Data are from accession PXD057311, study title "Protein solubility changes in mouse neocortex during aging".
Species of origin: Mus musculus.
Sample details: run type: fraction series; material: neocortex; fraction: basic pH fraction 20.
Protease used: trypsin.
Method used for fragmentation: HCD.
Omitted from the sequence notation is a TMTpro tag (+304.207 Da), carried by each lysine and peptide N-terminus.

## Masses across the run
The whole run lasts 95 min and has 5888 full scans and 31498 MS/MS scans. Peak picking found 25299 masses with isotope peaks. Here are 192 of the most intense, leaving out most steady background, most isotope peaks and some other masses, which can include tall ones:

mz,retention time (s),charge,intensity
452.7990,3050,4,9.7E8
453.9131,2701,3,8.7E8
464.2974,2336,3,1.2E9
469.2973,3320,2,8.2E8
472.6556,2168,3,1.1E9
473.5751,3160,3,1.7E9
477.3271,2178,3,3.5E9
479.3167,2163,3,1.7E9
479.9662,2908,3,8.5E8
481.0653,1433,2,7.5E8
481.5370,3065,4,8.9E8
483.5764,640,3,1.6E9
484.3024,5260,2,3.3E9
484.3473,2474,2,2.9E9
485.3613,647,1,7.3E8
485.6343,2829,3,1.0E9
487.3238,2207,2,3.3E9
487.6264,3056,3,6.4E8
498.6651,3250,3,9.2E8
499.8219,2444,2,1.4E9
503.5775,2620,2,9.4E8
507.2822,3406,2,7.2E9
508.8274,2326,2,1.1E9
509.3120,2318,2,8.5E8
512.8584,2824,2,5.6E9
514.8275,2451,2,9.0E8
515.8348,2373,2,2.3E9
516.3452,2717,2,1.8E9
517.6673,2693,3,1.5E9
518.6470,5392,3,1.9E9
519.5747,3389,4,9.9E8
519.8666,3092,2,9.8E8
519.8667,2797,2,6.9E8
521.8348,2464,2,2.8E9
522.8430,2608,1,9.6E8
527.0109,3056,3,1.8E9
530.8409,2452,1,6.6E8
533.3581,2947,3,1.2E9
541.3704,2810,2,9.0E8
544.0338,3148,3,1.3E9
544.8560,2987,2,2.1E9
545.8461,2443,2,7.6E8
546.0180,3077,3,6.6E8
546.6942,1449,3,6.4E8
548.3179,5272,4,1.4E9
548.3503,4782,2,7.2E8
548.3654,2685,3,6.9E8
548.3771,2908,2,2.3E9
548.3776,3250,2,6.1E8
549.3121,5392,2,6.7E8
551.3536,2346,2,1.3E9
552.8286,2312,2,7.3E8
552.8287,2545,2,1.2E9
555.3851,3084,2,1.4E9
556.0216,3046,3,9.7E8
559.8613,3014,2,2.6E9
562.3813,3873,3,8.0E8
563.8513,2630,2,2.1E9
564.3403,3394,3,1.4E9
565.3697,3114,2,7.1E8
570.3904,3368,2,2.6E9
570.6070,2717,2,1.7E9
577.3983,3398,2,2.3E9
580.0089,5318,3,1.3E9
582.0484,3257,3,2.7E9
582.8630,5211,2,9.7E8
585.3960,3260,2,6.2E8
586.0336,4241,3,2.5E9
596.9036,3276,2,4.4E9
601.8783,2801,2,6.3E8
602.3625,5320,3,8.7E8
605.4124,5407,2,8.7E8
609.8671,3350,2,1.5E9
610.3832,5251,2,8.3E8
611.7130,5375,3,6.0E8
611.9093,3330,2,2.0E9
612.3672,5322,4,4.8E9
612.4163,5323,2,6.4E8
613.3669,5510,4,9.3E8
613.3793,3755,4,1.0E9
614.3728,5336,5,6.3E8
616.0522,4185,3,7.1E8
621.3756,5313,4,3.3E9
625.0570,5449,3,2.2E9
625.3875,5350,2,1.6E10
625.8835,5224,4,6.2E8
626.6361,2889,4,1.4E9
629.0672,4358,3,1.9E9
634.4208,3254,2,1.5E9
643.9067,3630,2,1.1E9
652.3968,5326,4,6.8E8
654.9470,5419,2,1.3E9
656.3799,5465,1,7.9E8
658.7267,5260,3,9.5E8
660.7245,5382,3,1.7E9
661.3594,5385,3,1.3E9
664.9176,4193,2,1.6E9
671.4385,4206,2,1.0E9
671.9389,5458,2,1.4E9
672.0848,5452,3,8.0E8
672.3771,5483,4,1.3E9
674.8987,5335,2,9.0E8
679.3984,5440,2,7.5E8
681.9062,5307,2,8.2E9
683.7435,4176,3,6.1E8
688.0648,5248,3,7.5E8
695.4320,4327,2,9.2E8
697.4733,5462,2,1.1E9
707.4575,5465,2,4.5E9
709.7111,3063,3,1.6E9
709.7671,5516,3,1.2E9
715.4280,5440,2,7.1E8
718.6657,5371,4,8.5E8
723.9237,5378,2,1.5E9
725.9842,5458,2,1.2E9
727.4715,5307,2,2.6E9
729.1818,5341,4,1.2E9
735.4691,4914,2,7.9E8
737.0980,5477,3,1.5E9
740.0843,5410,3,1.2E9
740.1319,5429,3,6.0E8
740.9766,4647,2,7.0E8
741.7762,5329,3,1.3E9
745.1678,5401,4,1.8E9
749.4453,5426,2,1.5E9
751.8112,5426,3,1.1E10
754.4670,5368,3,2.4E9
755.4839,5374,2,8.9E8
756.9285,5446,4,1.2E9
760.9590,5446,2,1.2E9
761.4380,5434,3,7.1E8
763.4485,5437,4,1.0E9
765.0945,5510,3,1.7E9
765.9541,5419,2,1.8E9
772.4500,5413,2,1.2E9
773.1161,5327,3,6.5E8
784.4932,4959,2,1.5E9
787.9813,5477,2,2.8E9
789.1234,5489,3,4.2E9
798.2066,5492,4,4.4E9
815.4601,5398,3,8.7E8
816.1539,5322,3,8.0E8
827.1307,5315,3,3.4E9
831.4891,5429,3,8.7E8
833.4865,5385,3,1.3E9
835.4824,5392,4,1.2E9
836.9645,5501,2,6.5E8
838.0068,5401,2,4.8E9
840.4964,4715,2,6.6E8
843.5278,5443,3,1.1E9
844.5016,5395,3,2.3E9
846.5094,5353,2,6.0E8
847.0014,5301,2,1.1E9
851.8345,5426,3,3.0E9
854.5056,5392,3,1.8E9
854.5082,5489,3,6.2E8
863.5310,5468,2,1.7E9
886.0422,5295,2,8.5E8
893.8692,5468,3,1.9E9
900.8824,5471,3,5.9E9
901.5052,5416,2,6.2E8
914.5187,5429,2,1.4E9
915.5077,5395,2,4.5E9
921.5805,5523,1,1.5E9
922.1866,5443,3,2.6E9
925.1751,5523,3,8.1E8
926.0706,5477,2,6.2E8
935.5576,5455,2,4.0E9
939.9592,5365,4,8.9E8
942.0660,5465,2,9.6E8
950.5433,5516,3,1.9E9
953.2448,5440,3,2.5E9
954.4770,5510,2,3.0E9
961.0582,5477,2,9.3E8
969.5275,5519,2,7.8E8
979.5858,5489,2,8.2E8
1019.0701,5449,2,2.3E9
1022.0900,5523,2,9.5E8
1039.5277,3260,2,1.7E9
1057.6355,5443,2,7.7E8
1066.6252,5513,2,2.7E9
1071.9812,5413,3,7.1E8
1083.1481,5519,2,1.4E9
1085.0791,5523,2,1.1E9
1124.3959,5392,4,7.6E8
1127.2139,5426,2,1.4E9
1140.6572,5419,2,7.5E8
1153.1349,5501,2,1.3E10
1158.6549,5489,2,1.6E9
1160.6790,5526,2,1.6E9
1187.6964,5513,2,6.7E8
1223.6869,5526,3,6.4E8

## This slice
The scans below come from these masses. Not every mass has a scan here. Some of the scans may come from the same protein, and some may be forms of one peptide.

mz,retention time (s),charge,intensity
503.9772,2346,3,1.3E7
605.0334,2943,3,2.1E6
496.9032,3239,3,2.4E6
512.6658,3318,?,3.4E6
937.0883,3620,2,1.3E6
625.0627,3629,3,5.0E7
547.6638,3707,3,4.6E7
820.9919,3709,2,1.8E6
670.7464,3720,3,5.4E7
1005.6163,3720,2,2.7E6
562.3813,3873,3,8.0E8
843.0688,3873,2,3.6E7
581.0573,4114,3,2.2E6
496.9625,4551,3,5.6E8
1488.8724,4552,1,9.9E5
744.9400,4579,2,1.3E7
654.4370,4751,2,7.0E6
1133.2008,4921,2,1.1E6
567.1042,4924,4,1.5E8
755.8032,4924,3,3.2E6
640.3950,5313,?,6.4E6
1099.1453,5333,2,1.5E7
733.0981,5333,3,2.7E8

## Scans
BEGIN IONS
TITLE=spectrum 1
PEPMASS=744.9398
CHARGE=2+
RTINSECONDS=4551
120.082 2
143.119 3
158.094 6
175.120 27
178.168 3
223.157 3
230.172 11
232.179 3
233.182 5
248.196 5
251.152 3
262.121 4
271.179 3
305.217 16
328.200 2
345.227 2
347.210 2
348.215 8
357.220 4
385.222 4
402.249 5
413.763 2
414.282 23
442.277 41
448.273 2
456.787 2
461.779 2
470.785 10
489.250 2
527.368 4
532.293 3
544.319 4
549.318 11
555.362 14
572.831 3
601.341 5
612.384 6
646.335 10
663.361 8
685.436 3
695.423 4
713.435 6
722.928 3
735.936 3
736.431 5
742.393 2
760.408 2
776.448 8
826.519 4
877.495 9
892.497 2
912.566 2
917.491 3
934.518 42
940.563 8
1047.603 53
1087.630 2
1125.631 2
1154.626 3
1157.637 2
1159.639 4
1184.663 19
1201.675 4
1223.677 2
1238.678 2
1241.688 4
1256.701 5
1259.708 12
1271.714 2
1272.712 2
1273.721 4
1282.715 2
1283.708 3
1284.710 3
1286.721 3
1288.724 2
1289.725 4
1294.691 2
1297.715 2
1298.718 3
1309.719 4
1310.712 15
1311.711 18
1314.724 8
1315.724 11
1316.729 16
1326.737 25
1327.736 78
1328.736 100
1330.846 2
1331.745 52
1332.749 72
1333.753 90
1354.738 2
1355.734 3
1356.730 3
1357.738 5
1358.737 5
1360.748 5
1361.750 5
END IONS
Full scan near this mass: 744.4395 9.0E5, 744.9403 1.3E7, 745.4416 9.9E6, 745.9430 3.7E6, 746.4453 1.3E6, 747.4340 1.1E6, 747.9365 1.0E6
Fragment assignments: y1 +R 175.12, y3 +GI 345.23, y4 +G 402.25, y5 +F 549.32, y6 +N 663.36, y7 +L 776.45, y8 +T 877.50, y9 +G 934.52, y10 +L 1047.60, b1 +H 442.28, b2 +L 555.36, b3 +G 612.38, b4 +T 713.44, b5 +L 826.52, b5^2 413.76, b6 +N 940.56, b6^2 470.79, b7 +F 1087.63, b7^2 544.32, b8^2 +G 572.83, b9 +G 1201.68, b9^2 601.34, y1-NH3 158.09, y2-NH3 271.18, y3-NH3 328.20, y4-NH3 385.22, y5-NH3 532.29, y6-NH3 646.34, y9-NH3 917.49, b4-H2O 695.42, b6-H2O^2 461.78, a1 414.28, a2 527.37, a4 685.44, a6 912.57, parent-H2O^2 735.94, parent-NH3^2 736.43, FGG internal 262.12, Imm-F 120.08, whole tag 305.22
Suggested sequence: HLGTLNFGGIR, 99%
Source protein: V-type proton ATPase 116 kDa subunit a 1 (Atp6v0a1, Q9Z1G4)

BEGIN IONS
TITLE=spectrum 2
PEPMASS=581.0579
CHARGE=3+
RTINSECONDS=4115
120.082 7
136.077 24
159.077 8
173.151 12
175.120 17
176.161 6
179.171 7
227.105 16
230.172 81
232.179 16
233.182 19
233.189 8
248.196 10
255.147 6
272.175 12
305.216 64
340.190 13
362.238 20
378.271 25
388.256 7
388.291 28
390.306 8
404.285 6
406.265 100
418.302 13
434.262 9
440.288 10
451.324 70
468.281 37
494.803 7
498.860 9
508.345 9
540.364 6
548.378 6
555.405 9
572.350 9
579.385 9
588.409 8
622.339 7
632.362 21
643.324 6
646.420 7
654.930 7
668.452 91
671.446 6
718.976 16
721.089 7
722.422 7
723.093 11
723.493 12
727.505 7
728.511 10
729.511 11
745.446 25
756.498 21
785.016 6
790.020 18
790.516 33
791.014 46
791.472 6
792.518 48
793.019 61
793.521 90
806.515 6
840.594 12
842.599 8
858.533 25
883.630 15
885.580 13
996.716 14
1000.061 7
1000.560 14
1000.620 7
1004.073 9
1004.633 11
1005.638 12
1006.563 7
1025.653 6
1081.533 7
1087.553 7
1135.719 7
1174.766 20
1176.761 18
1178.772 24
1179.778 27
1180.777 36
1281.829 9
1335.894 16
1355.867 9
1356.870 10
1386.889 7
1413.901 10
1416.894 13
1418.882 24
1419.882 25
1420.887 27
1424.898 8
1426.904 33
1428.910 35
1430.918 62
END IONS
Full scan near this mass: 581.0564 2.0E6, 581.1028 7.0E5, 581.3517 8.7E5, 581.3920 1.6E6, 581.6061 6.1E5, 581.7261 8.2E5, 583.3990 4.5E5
Fragment assignments: y1 +K 451.32, y2 +K 883.63, y3 +L 996.72, y3^2 498.86, y4^2 +I 555.41, y6 +PE 1335.89, y6^2 668.45, b1 +T 406.27, b3 +PE 632.36, b4 +I 745.45, b5 +L 858.53, a1 378.27, PEI internal 340.19, PEILK internal 885.58, whole tag 305.22
Suggested sequence: TPEILKK, 95%
Source protein: Phosphatidate cytidylyltransferase 1 (Cds1, P98191)

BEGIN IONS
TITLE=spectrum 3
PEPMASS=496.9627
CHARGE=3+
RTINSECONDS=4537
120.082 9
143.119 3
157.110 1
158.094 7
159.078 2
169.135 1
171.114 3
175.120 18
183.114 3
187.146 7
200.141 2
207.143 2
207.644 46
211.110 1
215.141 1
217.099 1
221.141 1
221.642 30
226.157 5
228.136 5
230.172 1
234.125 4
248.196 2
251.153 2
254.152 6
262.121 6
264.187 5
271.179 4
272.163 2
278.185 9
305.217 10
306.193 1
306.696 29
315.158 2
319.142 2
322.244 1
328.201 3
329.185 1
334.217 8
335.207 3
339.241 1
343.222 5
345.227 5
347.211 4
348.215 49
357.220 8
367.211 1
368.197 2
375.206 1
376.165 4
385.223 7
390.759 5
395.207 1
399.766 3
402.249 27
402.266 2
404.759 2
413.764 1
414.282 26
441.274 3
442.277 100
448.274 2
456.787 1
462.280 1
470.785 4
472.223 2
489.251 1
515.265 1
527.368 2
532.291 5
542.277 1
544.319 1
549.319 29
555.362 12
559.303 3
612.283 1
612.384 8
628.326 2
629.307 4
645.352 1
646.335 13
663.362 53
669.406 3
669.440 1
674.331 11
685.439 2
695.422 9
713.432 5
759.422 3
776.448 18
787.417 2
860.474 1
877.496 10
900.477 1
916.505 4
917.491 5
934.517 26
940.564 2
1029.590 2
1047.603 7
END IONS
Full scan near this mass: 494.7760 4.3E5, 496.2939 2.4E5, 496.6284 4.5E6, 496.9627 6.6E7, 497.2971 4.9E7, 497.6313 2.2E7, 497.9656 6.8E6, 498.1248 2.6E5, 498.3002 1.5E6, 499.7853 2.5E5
Same neutral mass as scan 1, in a different charge state and at about the same time. Recurring here: scan 1's y3, y4, y5, y6, y7, y8, y9 and y10.
Fragment assignments: y1 +R 175.12, y3 +GI 345.23, y4 +G 402.25, y5 +F 549.32, y6 +N 663.36, y7 +L 776.45, y8 +T 877.50, y9 +G 934.52, y10 +L 1047.60, b1 +H 442.28, b1^2 221.64, b2 +L 555.36, b2^2 278.19, b3 +G 612.38, b3^2 306.70, b4 +T 713.43, b4^2 357.22, b5^2 +L 413.76, b6 +N 940.56, b6^2 470.79, b7^2 +F 544.32, y1-H2O 157.11, y1-NH3 158.09, y2-NH3 271.18, y3-NH3 328.20, y4-NH3 385.22, y5-NH3 532.29, y6-NH3 646.34, y7-NH3 759.42, y8-NH3 860.47, y9-H2O 916.51, y9-NH3 917.49, y10-H2O 1029.59, b4-H2O 695.42, b4-H2O^2 348.22, b5-H2O^2 404.76, a1 414.28, a2 527.37, a4 685.44, LG-CO internal 143.12, GT internal 159.08, LG internal 171.11, TL-CO internal 187.15, LN-CO internal 200.14, TL internal 215.14, LN internal 228.14, NF-CO internal 234.13, LGT-H2O internal 254.15, NF internal 262.12, LGT internal 272.16, NFG internal 319.14, TLN internal 329.19, LNF internal 375.21, NFGG internal 376.17, Imm-F 120.08, whole tag 305.22
Suggested sequence: HLGTLNFGGIR, 99%
Source protein: V-type proton ATPase 116 kDa subunit a 1 (Atp6v0a1, Q9Z1G4)

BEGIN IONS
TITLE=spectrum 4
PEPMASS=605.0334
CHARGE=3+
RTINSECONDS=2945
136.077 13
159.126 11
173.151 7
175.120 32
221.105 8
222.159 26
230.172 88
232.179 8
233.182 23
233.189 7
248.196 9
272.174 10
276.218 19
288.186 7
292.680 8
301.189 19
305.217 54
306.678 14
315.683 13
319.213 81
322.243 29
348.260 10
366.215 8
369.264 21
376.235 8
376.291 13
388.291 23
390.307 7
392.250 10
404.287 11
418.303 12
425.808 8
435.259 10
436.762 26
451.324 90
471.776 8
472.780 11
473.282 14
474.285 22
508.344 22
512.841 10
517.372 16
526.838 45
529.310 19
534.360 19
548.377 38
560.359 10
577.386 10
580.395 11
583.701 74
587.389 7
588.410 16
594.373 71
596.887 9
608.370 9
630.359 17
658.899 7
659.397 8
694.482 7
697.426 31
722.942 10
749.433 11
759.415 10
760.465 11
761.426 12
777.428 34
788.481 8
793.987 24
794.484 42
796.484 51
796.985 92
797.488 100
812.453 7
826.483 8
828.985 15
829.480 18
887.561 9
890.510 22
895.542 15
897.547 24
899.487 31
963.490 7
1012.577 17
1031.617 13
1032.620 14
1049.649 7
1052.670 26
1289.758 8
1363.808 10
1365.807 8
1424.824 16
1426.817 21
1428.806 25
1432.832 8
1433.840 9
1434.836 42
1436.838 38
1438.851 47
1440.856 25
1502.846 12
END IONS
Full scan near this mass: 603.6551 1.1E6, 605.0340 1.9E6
Fragment assignments: y1 +K 451.32, y3 +YM[Oxidation] 761.43, y5 +SD 963.49, b1^2 +K 369.26, b2^2 +I 425.81, b4 +SD 1052.67, b4^2 526.84, b5^2 +Y 608.37, y2-CH4SO 534.36, y3-CH4SO 697.43, y4-CH4SO 812.45, y5-CH4SO 899.49, y6-CH4SO 1012.58, parent-CH4SO^3 583.70, Imm-Y 136.08, whole tag 305.22
Suggested sequence: KISDYM[Oxidation]K, 90%
Source protein: Glutathione S-transferase Mu 2 (Gstm2, P15626) (or a close relative)

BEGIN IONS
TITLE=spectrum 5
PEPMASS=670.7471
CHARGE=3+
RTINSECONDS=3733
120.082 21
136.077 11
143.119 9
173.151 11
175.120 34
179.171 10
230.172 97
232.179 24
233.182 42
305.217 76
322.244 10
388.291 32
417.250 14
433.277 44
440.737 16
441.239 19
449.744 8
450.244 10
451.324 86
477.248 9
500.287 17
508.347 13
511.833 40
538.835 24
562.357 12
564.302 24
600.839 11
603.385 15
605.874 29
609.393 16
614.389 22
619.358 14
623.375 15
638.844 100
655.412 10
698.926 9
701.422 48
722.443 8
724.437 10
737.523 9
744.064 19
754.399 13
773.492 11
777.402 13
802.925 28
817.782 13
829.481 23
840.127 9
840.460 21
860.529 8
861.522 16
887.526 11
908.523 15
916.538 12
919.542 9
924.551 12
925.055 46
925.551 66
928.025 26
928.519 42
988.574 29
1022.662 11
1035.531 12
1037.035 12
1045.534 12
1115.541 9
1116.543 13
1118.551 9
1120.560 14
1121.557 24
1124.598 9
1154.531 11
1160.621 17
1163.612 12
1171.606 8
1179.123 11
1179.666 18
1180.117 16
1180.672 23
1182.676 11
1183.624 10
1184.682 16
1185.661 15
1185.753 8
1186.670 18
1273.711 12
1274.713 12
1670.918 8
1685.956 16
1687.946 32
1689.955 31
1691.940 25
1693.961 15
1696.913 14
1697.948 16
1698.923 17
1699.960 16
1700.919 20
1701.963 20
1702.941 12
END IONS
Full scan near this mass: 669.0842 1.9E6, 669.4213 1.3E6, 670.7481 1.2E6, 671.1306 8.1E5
Fragment assignments: y1 +K 451.32, y2 +Y 614.39, y3 +S 701.42, y5 +SV 887.53, y6 +T 988.57, y8 +GD 1160.62, y9 +I 1273.71, b1 +K 737.52, b4 +IGD 1022.66, b4^2 511.83, b5^2 +T 562.36, b6^2 +S 605.87, b7^2 +V 655.41, b8^2 +S 698.93, Imm-Y 136.08, whole tag 305.22, y9 isotope 1274.71
Suggested sequence: KIGDTSVSYK, 99%
Source protein: Lamin-B1 (Lmnb1, P14733)

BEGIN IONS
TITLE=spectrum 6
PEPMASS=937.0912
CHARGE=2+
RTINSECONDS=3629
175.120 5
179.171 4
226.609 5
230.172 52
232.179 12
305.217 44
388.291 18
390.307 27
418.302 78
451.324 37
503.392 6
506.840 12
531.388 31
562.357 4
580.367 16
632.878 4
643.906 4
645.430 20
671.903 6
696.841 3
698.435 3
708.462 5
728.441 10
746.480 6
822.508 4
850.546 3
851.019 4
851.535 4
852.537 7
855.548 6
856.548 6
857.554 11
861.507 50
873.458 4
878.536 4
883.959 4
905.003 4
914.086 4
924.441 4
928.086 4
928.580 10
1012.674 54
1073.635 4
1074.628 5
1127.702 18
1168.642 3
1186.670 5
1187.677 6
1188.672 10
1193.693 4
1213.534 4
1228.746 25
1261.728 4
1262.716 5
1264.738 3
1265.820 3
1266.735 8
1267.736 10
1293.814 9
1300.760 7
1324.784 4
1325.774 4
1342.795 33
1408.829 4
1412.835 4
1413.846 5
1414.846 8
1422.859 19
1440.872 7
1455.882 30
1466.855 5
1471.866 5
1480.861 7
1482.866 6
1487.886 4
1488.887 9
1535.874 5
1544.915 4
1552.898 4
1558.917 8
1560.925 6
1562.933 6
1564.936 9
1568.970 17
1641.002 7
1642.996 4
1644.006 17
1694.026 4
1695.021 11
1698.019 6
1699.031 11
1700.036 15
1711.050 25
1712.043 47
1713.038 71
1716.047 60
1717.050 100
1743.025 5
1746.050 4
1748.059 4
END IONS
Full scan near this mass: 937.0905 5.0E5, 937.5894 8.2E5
Fragment assignments: y1 +K 451.32, y2 +E 580.37, y3 +K 1012.67, y4 +D 1127.70, y5 +T 1228.75, y6 +N 1342.80, y6^2 671.90, y7 +I 1455.88, y7^2 728.44, b1 +L 418.30, b2 +I 531.39, b3 +N 645.43, b4 +T 746.48, b5 +D 861.51, b6 +K 1293.81, b7 +E 1422.86, y2-H2O 562.36, y6-H2O 1324.78, y6-NH3 1325.77, a1 390.31, a2 503.39, a6 1265.82, parent-H2O^2 928.09, parent-NH3^2 928.58, whole tag 305.22
Suggested sequence: LINTDKEK, 99%
Source protein: SEC24 homolog C, COPII coat complex component (Sec24c, G3X972)

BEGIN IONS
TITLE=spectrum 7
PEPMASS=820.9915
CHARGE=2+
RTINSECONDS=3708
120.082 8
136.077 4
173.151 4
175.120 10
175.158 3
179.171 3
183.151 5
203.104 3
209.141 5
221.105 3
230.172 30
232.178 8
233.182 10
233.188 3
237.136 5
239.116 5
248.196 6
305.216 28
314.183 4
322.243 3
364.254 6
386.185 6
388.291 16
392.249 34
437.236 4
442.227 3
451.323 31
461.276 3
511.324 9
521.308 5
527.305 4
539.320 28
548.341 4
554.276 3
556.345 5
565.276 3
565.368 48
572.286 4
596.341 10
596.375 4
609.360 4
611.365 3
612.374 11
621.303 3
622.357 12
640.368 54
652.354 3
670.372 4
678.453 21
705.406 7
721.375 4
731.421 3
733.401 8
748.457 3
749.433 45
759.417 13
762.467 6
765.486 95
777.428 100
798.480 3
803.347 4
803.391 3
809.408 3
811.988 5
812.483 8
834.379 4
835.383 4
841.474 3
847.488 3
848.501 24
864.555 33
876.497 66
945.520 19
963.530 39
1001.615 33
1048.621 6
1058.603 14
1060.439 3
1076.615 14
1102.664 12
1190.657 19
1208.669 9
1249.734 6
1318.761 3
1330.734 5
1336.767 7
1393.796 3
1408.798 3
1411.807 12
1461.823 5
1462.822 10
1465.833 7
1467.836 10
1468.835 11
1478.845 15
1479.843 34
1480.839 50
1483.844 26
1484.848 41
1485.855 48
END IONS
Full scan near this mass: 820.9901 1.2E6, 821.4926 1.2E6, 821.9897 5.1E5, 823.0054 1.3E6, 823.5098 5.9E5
Fragment assignments: y1 +K 451.32, y2 +N 565.37, y3 +I 678.45, y4 +S 765.49, y5 +V 864.56, y6 +H 1001.62, y7 +T 1102.66, y8 +F 1249.73, b1 +S 392.25, b2 +F 539.32, b3 +T 640.37, b4 +H 777.43, b5 +V 876.50, b6 +S 963.53, b7 +I 1076.62, b8 +N 1190.66, y2-NH3 548.34, y4-NH3 748.46, b2-H2O 521.31, b3-H2O 622.36, b4-H2O 759.42, b6-H2O 945.52, b7-H2O 1058.60, a1 364.25, a2 511.32, a3 612.37, a4 749.43, a5 848.50, a7 1048.62, parent-H2O^2 811.99, parent-NH3^2 812.48, HV-CO internal 209.14, TH-H2O internal 221.11, HV internal 237.14, TH internal 239.12, FTH internal 386.19, Imm-F 120.08, whole tag 305.22
Suggested sequence: SFTHVSINK, 99%
Source protein: Leucine-rich glioma-inactivated protein 1 (Lgi1, Q9JIA1)

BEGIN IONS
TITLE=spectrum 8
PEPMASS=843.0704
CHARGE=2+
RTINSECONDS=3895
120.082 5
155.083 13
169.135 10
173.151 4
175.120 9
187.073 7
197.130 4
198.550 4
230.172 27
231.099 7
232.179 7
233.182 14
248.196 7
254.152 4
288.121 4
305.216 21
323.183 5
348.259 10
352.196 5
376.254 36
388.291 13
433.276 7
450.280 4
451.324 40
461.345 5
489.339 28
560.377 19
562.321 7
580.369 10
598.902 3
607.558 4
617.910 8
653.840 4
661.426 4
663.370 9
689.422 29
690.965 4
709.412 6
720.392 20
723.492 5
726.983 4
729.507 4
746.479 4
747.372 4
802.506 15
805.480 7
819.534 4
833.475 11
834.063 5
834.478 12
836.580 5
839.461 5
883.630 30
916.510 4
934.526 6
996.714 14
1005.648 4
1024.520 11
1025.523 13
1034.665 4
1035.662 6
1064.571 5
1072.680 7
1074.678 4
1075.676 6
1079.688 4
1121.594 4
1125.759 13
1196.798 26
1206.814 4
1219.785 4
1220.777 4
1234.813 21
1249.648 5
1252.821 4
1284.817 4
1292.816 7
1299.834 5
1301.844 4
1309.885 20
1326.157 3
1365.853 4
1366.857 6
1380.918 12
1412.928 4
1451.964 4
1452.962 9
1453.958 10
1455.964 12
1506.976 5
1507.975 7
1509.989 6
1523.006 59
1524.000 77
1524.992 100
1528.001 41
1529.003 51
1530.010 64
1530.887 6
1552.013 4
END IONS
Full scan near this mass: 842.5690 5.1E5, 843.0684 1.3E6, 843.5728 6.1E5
Fragment assignments: y1 +K 451.32, y2 +K 883.63, y3 +I 996.71, y4 +E 1125.76, y5 +A 1196.80, y5^2 598.90, y6 +I 1309.89, b1 +A 376.25, b2 +I 489.34, b3 +A 560.38, b4 +E 689.42, b5 +I 802.51, b6 +K 1234.81, b6^2 617.91, a1 348.26, a2 461.35, a4 661.43, a6 1206.81, parent-H2O^2 834.06, AEIK internal 746.48, whole tag 305.22
Suggested sequence: AIAEIKK, 75%; alternatively ALAEIKK, 20%
Source protein: Succinate dehydrogenase [ubiquinone] iron-sulfur subunit, mitochondrial (Sdhb, Q9CQA3) (or a close relative)

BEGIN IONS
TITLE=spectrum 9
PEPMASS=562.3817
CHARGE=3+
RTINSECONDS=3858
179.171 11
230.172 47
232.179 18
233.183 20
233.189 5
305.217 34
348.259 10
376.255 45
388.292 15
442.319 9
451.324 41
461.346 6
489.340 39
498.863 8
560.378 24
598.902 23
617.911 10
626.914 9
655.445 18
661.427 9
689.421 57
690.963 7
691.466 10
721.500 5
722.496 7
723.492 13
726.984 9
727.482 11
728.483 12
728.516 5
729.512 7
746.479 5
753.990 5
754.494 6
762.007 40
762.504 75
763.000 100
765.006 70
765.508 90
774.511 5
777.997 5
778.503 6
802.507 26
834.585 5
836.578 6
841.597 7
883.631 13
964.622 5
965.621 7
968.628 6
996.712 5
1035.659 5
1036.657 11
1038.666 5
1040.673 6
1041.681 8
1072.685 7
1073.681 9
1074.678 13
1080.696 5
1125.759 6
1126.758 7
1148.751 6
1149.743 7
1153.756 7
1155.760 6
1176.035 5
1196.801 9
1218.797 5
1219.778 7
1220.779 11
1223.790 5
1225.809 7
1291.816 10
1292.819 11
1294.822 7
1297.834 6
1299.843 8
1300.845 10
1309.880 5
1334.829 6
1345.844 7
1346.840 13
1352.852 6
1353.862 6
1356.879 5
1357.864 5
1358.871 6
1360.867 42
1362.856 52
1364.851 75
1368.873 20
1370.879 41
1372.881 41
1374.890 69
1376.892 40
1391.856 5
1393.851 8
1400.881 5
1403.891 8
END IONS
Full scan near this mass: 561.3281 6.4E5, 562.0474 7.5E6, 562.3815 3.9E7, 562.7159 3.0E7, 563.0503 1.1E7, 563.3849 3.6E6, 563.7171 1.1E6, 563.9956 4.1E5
Fragment assignments: y1 +K 451.32, y2 +K 883.63, y2^2 442.32, y3 +I 996.71, y3^2 498.86, y4 +E 1125.76, y5 +A 1196.80, y5^2 598.90, y6 +I 1309.88, y6^2 655.45, b1 +A 376.26, b2 +I 489.34, b3 +A 560.38, b4 +E 689.42, b5 +I 802.51, b6^2 +K 617.91, a1 348.26, a2 461.35, a4 661.43, a5 774.51, AEIK internal 746.48, whole tag 305.22, y4 isotope 1126.76
Suggested sequence: AIAEIKK, 75%; alternatively ALAEIKK, 20%
Source protein: Succinate dehydrogenase [ubiquinone] iron-sulfur subunit, mitochondrial (Sdhb, Q9CQA3) (or a close relative)

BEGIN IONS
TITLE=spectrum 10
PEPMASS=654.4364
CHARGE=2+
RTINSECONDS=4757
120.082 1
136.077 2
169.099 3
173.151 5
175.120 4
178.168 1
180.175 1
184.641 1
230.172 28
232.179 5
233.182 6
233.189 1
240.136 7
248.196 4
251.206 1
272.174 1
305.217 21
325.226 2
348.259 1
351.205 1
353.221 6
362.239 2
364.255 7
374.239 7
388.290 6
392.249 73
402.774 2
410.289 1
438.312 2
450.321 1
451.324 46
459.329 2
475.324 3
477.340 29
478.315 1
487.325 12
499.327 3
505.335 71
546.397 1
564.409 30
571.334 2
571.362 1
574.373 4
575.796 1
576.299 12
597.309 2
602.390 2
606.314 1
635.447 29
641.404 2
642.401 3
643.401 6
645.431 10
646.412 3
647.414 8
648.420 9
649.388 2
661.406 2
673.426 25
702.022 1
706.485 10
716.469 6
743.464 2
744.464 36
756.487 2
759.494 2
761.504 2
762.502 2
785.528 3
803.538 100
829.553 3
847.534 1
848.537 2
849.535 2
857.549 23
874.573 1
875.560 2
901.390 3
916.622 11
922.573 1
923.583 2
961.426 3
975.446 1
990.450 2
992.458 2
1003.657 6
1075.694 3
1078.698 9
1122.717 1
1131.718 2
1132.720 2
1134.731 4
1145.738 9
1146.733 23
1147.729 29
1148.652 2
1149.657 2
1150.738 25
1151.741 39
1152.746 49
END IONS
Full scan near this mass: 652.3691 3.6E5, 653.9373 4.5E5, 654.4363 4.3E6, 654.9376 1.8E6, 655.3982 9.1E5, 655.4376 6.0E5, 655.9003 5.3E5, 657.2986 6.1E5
Fragment assignments: y1 +K 451.32, y2 +L 564.41, y3 +A 635.45, y4 +A 706.49, y5 +P 803.54, y6 +L 916.62, b1 +S 392.25, b2 +L 505.34, b3 +P 602.39, b4 +A 673.43, b5 +A 744.46, b6 +L 857.55, y2-H2O 546.40, b2-H2O 487.33, a1 364.26, a2 477.34, a5 716.47, a6 829.55, parent-H2O^2 645.43, PA internal 169.10, PAA internal 240.14, LPAA internal 353.22, whole tag 305.22
Suggested sequence: SLPAALK, 99%
Source protein: Fibronectin type-III domain-containing protein 3A (Fndc3a, Q8BX90)

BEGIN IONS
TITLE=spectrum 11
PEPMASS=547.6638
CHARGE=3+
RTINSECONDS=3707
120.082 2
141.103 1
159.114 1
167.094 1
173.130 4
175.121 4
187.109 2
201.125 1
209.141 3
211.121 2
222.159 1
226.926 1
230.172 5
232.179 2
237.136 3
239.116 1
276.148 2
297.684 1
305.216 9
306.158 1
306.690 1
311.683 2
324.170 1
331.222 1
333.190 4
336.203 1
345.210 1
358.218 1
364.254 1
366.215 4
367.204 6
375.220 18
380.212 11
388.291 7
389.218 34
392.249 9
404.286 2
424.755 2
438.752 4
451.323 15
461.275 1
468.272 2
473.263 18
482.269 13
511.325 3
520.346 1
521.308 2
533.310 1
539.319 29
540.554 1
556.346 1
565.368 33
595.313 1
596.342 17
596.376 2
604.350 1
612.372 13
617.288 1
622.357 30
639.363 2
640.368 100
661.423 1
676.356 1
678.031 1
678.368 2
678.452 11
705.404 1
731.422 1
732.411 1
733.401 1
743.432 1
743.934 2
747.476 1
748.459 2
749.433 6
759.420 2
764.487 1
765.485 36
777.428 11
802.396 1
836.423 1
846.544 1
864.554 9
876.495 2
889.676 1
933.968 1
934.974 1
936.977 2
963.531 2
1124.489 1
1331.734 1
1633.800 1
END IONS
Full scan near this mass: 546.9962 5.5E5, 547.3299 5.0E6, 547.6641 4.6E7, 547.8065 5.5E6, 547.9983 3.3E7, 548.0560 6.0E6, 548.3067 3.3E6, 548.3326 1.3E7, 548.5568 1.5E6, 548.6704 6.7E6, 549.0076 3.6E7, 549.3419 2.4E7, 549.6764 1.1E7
The same neutral mass as scan 7, in a different charge state and at about the same time. Recurring here: that scan's b4, b5, b6, y1, y2, y3, y4 and y5.
Fragment assignments: y1 +K 451.32, y2 +N 565.37, y3 +I 678.45, y4 +S 765.49, y5 +V 864.55, b1 +S 392.25, b2 +F 539.32, b3 +T 640.37, b4 +H 777.43, b4^2 389.22, b5 +V 876.50, b5^2 438.75, b6 +S 963.53, b6^2 482.27, y3-NH3 661.42, y4-H2O 747.48, y4-NH3 748.46, y5-H2O 846.54, b2-H2O 521.31, b3-H2O 622.36, b4-H2O 759.42, b4-H2O^2 380.21, b6-H2O^2 473.26, a1 364.25, a2 511.33, a3 612.37, a4 749.43, VS-CO internal 159.11, SI-CO internal 173.13, VS internal 187.11, SI internal 201.13, HV-CO internal 209.14, TH-CO internal 211.12, HV internal 237.14, TH internal 239.12, HVS-H2O internal 306.16, HVS internal 324.17, Imm-F 120.08, whole tag 305.22
Suggested sequence: SFTHVSINK, 99%
Source protein: Leucine-rich glioma-inactivated protein 1 (Lgi1, Q9JIA1)

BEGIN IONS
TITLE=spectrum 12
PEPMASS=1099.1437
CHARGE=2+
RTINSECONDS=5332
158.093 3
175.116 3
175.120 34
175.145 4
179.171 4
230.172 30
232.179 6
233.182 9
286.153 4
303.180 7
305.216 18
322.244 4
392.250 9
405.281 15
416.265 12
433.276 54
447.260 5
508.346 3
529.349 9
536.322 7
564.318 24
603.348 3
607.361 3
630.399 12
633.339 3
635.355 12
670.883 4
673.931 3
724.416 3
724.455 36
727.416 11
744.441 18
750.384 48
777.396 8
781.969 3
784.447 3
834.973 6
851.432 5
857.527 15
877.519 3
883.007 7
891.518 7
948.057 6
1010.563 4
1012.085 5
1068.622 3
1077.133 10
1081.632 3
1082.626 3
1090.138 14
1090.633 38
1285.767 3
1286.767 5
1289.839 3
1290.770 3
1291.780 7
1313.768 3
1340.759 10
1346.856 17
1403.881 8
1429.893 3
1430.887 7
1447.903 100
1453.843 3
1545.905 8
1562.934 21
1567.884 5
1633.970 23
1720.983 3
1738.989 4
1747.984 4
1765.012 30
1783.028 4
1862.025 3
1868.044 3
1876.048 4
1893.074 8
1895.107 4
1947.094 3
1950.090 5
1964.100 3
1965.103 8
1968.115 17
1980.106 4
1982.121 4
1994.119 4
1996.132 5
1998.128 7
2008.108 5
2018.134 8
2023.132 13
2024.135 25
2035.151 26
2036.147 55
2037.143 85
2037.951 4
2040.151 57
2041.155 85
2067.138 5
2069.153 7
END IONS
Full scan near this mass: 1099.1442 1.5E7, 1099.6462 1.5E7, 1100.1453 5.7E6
Fragment assignments: y1 +R 175.12, y2 +Q 303.18, y3 +L 416.27, y4 +L 529.35, y5 +T 630.40, y6 +N 744.44, y7 +L 857.53, y8 +K 1289.84, y9 +G 1346.86, y9^2 673.93, y10 +T 1447.90, y10^2 724.46, y11 +D 1562.93, y11^2 781.97, y12 +A 1633.97, y13 +M 1765.01, y13^2 883.01, b1 +Q 433.28, b2 +M 564.32, b3 +A 635.36, b4 +D 750.38, b5 +T 851.43, b7 +GK 1340.76, b7^2 670.88, b8 +L 1453.84, b9 +N 1567.88, b9^2 784.45, b10^2 +T 834.97, b11^2 +L 891.52, b12 +L 1895.11, b12^2 948.06, b13^2 +Q 1012.09, y1-NH3 158.09, y2-NH3 286.15, y10-H2O 1429.89, y10-NH3 1430.89, y11-NH3 1545.91, y13-NH3 1747.98, a1 405.28, a2 536.32, a3 607.36, parent-H2O^2 1090.14, parent-NH3^2 1090.63, whole tag 305.22
Suggested sequence: QMADTGKLNTLLQR, 99%
Source protein: Heterogeneous nuclear ribonucleoprotein U (Hnrnpu, Q8VEK3)

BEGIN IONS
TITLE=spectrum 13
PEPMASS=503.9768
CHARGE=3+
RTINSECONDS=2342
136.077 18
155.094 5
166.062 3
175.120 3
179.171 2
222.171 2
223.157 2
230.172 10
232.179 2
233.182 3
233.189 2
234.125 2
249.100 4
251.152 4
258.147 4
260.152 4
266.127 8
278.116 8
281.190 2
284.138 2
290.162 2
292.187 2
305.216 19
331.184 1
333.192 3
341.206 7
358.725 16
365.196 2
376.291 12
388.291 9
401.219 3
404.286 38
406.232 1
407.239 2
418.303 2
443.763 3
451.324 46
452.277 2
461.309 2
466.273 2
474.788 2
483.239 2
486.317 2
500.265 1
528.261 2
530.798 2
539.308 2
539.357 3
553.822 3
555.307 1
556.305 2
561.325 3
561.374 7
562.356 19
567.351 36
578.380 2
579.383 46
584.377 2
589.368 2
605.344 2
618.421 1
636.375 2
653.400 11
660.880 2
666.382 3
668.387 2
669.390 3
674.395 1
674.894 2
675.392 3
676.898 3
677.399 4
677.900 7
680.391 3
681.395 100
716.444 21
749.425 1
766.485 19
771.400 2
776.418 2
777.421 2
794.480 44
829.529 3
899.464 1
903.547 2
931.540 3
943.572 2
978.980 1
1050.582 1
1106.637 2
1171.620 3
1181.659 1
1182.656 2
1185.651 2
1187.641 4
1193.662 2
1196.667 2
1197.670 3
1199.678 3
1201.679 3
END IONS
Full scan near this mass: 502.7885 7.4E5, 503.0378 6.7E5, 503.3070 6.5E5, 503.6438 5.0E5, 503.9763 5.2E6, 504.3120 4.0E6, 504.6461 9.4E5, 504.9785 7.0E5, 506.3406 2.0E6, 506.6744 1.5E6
Fragment assignments: y1 +K 451.32, y2 +Q 579.38, y3 +H 716.44, y3^2 358.73, y4 +L 829.53, y5 +N 943.57, y6 +Y 1106.64, y6^2 553.82, b1 +V 404.29, b2 +Y 567.35, b3 +N 681.40, b4 +L 794.48, b5 +H 931.54, b5^2 466.27, y2-H2O 561.37, y2-NH3 562.36, a1 376.29, a2 539.36, a3 653.40, a4 766.49, a5 903.55, LH-CO internal 223.16, LH internal 251.15, HQ internal 266.13, YN internal 278.12, NLH internal 365.20, YNLH internal 528.26, Imm-Y 136.08, whole tag 305.22
Suggested sequence: VYNLHQK, 99%
Source protein: Autophagy-related protein 9A (Atg9a, Q68FE2)

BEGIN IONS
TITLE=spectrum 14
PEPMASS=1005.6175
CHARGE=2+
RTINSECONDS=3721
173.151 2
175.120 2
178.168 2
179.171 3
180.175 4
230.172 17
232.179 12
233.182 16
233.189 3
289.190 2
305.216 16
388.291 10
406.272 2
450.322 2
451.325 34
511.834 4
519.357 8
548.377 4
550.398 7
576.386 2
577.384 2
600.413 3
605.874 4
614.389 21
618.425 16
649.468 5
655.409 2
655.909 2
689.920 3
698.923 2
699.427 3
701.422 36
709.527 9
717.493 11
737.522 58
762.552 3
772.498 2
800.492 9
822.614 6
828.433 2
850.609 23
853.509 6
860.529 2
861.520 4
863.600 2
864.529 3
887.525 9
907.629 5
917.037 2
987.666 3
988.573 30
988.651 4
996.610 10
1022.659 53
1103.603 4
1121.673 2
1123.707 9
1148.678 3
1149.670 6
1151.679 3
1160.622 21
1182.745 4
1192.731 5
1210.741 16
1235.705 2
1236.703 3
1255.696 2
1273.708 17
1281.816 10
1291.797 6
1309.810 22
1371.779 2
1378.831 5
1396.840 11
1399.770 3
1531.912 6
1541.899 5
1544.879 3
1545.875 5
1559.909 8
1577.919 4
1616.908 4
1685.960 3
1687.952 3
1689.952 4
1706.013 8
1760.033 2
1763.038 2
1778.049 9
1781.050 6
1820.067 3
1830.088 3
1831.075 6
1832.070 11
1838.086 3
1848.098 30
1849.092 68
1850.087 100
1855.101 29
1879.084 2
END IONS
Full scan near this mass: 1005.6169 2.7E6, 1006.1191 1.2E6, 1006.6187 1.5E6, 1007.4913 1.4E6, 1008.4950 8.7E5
Same neutral mass as scan 5, in a different charge state and at about the same time. Recurring here: that scan's b8^2, y1, y2, y3, y5, y6, y8 and y9.
Fragment assignments: y1 +K 451.33, y2 +Y 614.39, y3 +S 701.42, y4 +V 800.49, y5 +S 887.53, y6 +T 988.57, y7 +D 1103.60, y8 +G 1160.62, y9 +I 1273.71, b1 +K 737.52, b2 +I 850.61, b3 +G 907.63, b4 +D 1022.66, b5 +T 1123.71, b6 +S 1210.74, b6^2 605.87, b7 +V 1309.81, b7^2 655.41, b8 +S 1396.84, b8^2 698.92, b9 +Y 1559.91, y9-H2O 1255.70, b6-H2O 1192.73, b7-H2O 1291.80, b8-H2O 1378.83, b8-H2O^2 689.92, b9-H2O 1541.90, a1 709.53, a2 822.61, a6 1182.75, a7 1281.82, a9 1531.91, parent-H2O^2 996.61, whole tag 305.22, b7^2 isotope 655.91, b8^2 isotope 699.43
Suggested sequence: KIGDTSVSYK, 99%
Source protein: Lamin-B1 (Lmnb1, P14733)

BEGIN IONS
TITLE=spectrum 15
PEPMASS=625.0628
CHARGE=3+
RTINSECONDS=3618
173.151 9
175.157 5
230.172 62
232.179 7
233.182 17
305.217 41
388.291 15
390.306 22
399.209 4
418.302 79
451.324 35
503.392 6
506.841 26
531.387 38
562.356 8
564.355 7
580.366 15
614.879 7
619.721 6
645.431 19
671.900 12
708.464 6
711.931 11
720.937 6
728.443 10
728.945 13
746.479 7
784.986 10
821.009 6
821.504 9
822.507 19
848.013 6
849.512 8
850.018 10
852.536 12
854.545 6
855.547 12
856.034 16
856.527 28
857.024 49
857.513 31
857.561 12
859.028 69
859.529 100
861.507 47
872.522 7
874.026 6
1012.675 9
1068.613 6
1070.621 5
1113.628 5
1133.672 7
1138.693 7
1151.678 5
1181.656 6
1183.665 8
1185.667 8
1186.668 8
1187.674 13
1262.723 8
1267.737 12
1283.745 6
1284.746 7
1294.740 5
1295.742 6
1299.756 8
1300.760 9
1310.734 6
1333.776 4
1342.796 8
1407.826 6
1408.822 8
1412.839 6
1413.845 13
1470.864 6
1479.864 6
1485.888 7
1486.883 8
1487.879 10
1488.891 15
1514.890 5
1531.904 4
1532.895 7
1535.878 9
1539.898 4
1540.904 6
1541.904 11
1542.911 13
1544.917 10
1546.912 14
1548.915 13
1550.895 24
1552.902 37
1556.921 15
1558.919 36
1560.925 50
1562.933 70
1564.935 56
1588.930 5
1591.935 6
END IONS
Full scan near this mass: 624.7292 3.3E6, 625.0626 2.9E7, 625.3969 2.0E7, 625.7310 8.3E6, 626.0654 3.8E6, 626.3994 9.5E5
The same neutral mass as scan 6, at another charge and at about the same time. Recurring here: that scan's b4, b5, y1, y2, y3, y6, y6^2 and y7^2.
Fragment assignments: y1 +K 451.32, y2 +E 580.37, y3 +K 1012.68, y3^2 506.84, y4^2 +D 564.36, y5^2 +T 614.88, y6 +N 1342.80, y6^2 671.90, y7^2 +I 728.44, b1 +L 418.30, b2 +I 531.39, b3 +N 645.43, b4 +T 746.48, b5 +D 861.51, b7^2 +KE 711.93, y2-H2O 562.36, a1 390.31, a2 503.39, whole tag 305.22, y7^2 isotope 728.95
Suggested sequence: LINTDKEK, 99%
Source protein: SEC24 homolog C, COPII coat complex component (Sec24c, G3X972)

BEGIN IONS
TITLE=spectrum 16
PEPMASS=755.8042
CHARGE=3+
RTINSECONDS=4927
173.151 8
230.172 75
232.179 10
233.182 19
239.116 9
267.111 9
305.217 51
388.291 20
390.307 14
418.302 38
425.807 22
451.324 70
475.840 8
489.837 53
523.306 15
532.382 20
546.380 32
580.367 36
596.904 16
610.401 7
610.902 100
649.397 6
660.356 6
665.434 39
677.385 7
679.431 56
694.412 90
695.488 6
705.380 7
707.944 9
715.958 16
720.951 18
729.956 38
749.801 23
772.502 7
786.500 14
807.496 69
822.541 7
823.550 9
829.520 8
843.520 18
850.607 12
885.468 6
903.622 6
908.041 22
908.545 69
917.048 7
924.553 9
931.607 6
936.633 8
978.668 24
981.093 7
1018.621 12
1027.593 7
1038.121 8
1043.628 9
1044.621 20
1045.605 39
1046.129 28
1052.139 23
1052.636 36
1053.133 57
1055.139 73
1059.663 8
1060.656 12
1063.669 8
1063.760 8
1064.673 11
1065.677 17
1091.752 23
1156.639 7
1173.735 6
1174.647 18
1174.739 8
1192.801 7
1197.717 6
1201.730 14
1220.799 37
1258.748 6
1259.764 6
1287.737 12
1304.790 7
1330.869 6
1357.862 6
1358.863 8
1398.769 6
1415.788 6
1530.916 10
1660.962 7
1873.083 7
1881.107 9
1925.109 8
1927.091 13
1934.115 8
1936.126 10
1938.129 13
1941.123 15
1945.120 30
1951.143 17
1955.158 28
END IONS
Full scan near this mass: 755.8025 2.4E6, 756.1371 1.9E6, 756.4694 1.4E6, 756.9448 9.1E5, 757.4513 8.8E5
Fragment assignments: y1 +K 451.32, y2 +E 580.37, y3 +N 694.41, y4 +L 807.50, y5 +T 908.55, y6 +H 1045.61, y6^2 523.31, y7 +E 1174.65, y8 +I 1287.74, y9 +Q 1415.79, y10^2 +K 924.55, b1 +L 418.30, b2 +K 850.61, b2^2 425.81, b3 +Q 978.67, b3^2 489.84, b4 +I 1091.75, b4^2 546.38, b5 +E 1220.80, b5^2 610.90, b6 +H 1357.86, b6^2 679.43, b7^2 +T 729.96, b8^2 +L 786.50, b9^2 +N 843.52, b10^2 +E 908.04, y3-NH3 677.39, y6-H2O 1027.59, y7-H2O 1156.64, y9-NH3 1398.77, b7-H2O^2 720.95, a1 390.31, a4 1063.76, a5 1192.80, parent-H2O^3 749.80, HT internal 239.12, EH internal 267.11, whole tag 305.22, b6 isotope 1358.86
Suggested sequence: LKQIEHTLNEK, 99%
Source protein: cAMP-dependent protein kinase catalytic subunit alpha (Prkaca, P05132) (or a close relative)

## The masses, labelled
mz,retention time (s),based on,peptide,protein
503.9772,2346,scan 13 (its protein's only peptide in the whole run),VYNLHQK,Atg9a (rests on one peptide)
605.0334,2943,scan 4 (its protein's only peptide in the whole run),KISDYM[Oxidation]K,Gstm2 (or a close relative) (rests on one peptide)
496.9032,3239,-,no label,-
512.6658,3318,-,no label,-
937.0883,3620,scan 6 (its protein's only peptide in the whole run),LINTDKEK,Sec24c (rests on one peptide)
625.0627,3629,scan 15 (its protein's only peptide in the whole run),LINTDKEK,Sec24c (rests on one peptide)
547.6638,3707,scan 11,SFTHVSINK,Lgi1
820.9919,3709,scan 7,SFTHVSINK,Lgi1
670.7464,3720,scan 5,KIGDTSVSYK,Lmnb1
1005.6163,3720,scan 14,KIGDTSVSYK,Lmnb1
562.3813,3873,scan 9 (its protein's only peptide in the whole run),AIAEIKK (I or L uncertain),Sdhb (or a close relative) (rests on one peptide)
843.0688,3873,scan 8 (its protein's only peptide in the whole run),AIAEIKK (I or L uncertain),Sdhb (or a close relative) (rests on one peptide)
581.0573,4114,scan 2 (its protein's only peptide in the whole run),TPEILKK,Cds1 (rests on one peptide)
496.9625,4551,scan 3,HLGTLNFGGIR,Atp6v0a1
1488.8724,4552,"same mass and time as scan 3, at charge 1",HLGTLNFGGIR,Atp6v0a1
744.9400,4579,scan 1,HLGTLNFGGIR,Atp6v0a1
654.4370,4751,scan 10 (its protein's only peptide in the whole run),SLPAALK,Fndc3a (rests on one peptide)
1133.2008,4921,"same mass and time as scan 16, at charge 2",LKQIEHTLNEK,Prkaca (or a close relative)
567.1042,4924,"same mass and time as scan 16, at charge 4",LKQIEHTLNEK,Prkaca (or a close relative)
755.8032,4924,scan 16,LKQIEHTLNEK,Prkaca (or a close relative)
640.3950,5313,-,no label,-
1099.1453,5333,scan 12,QMADTGKLNTLLQR,Hnrnpu
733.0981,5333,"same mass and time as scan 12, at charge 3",QMADTGKLNTLLQR,Hnrnpu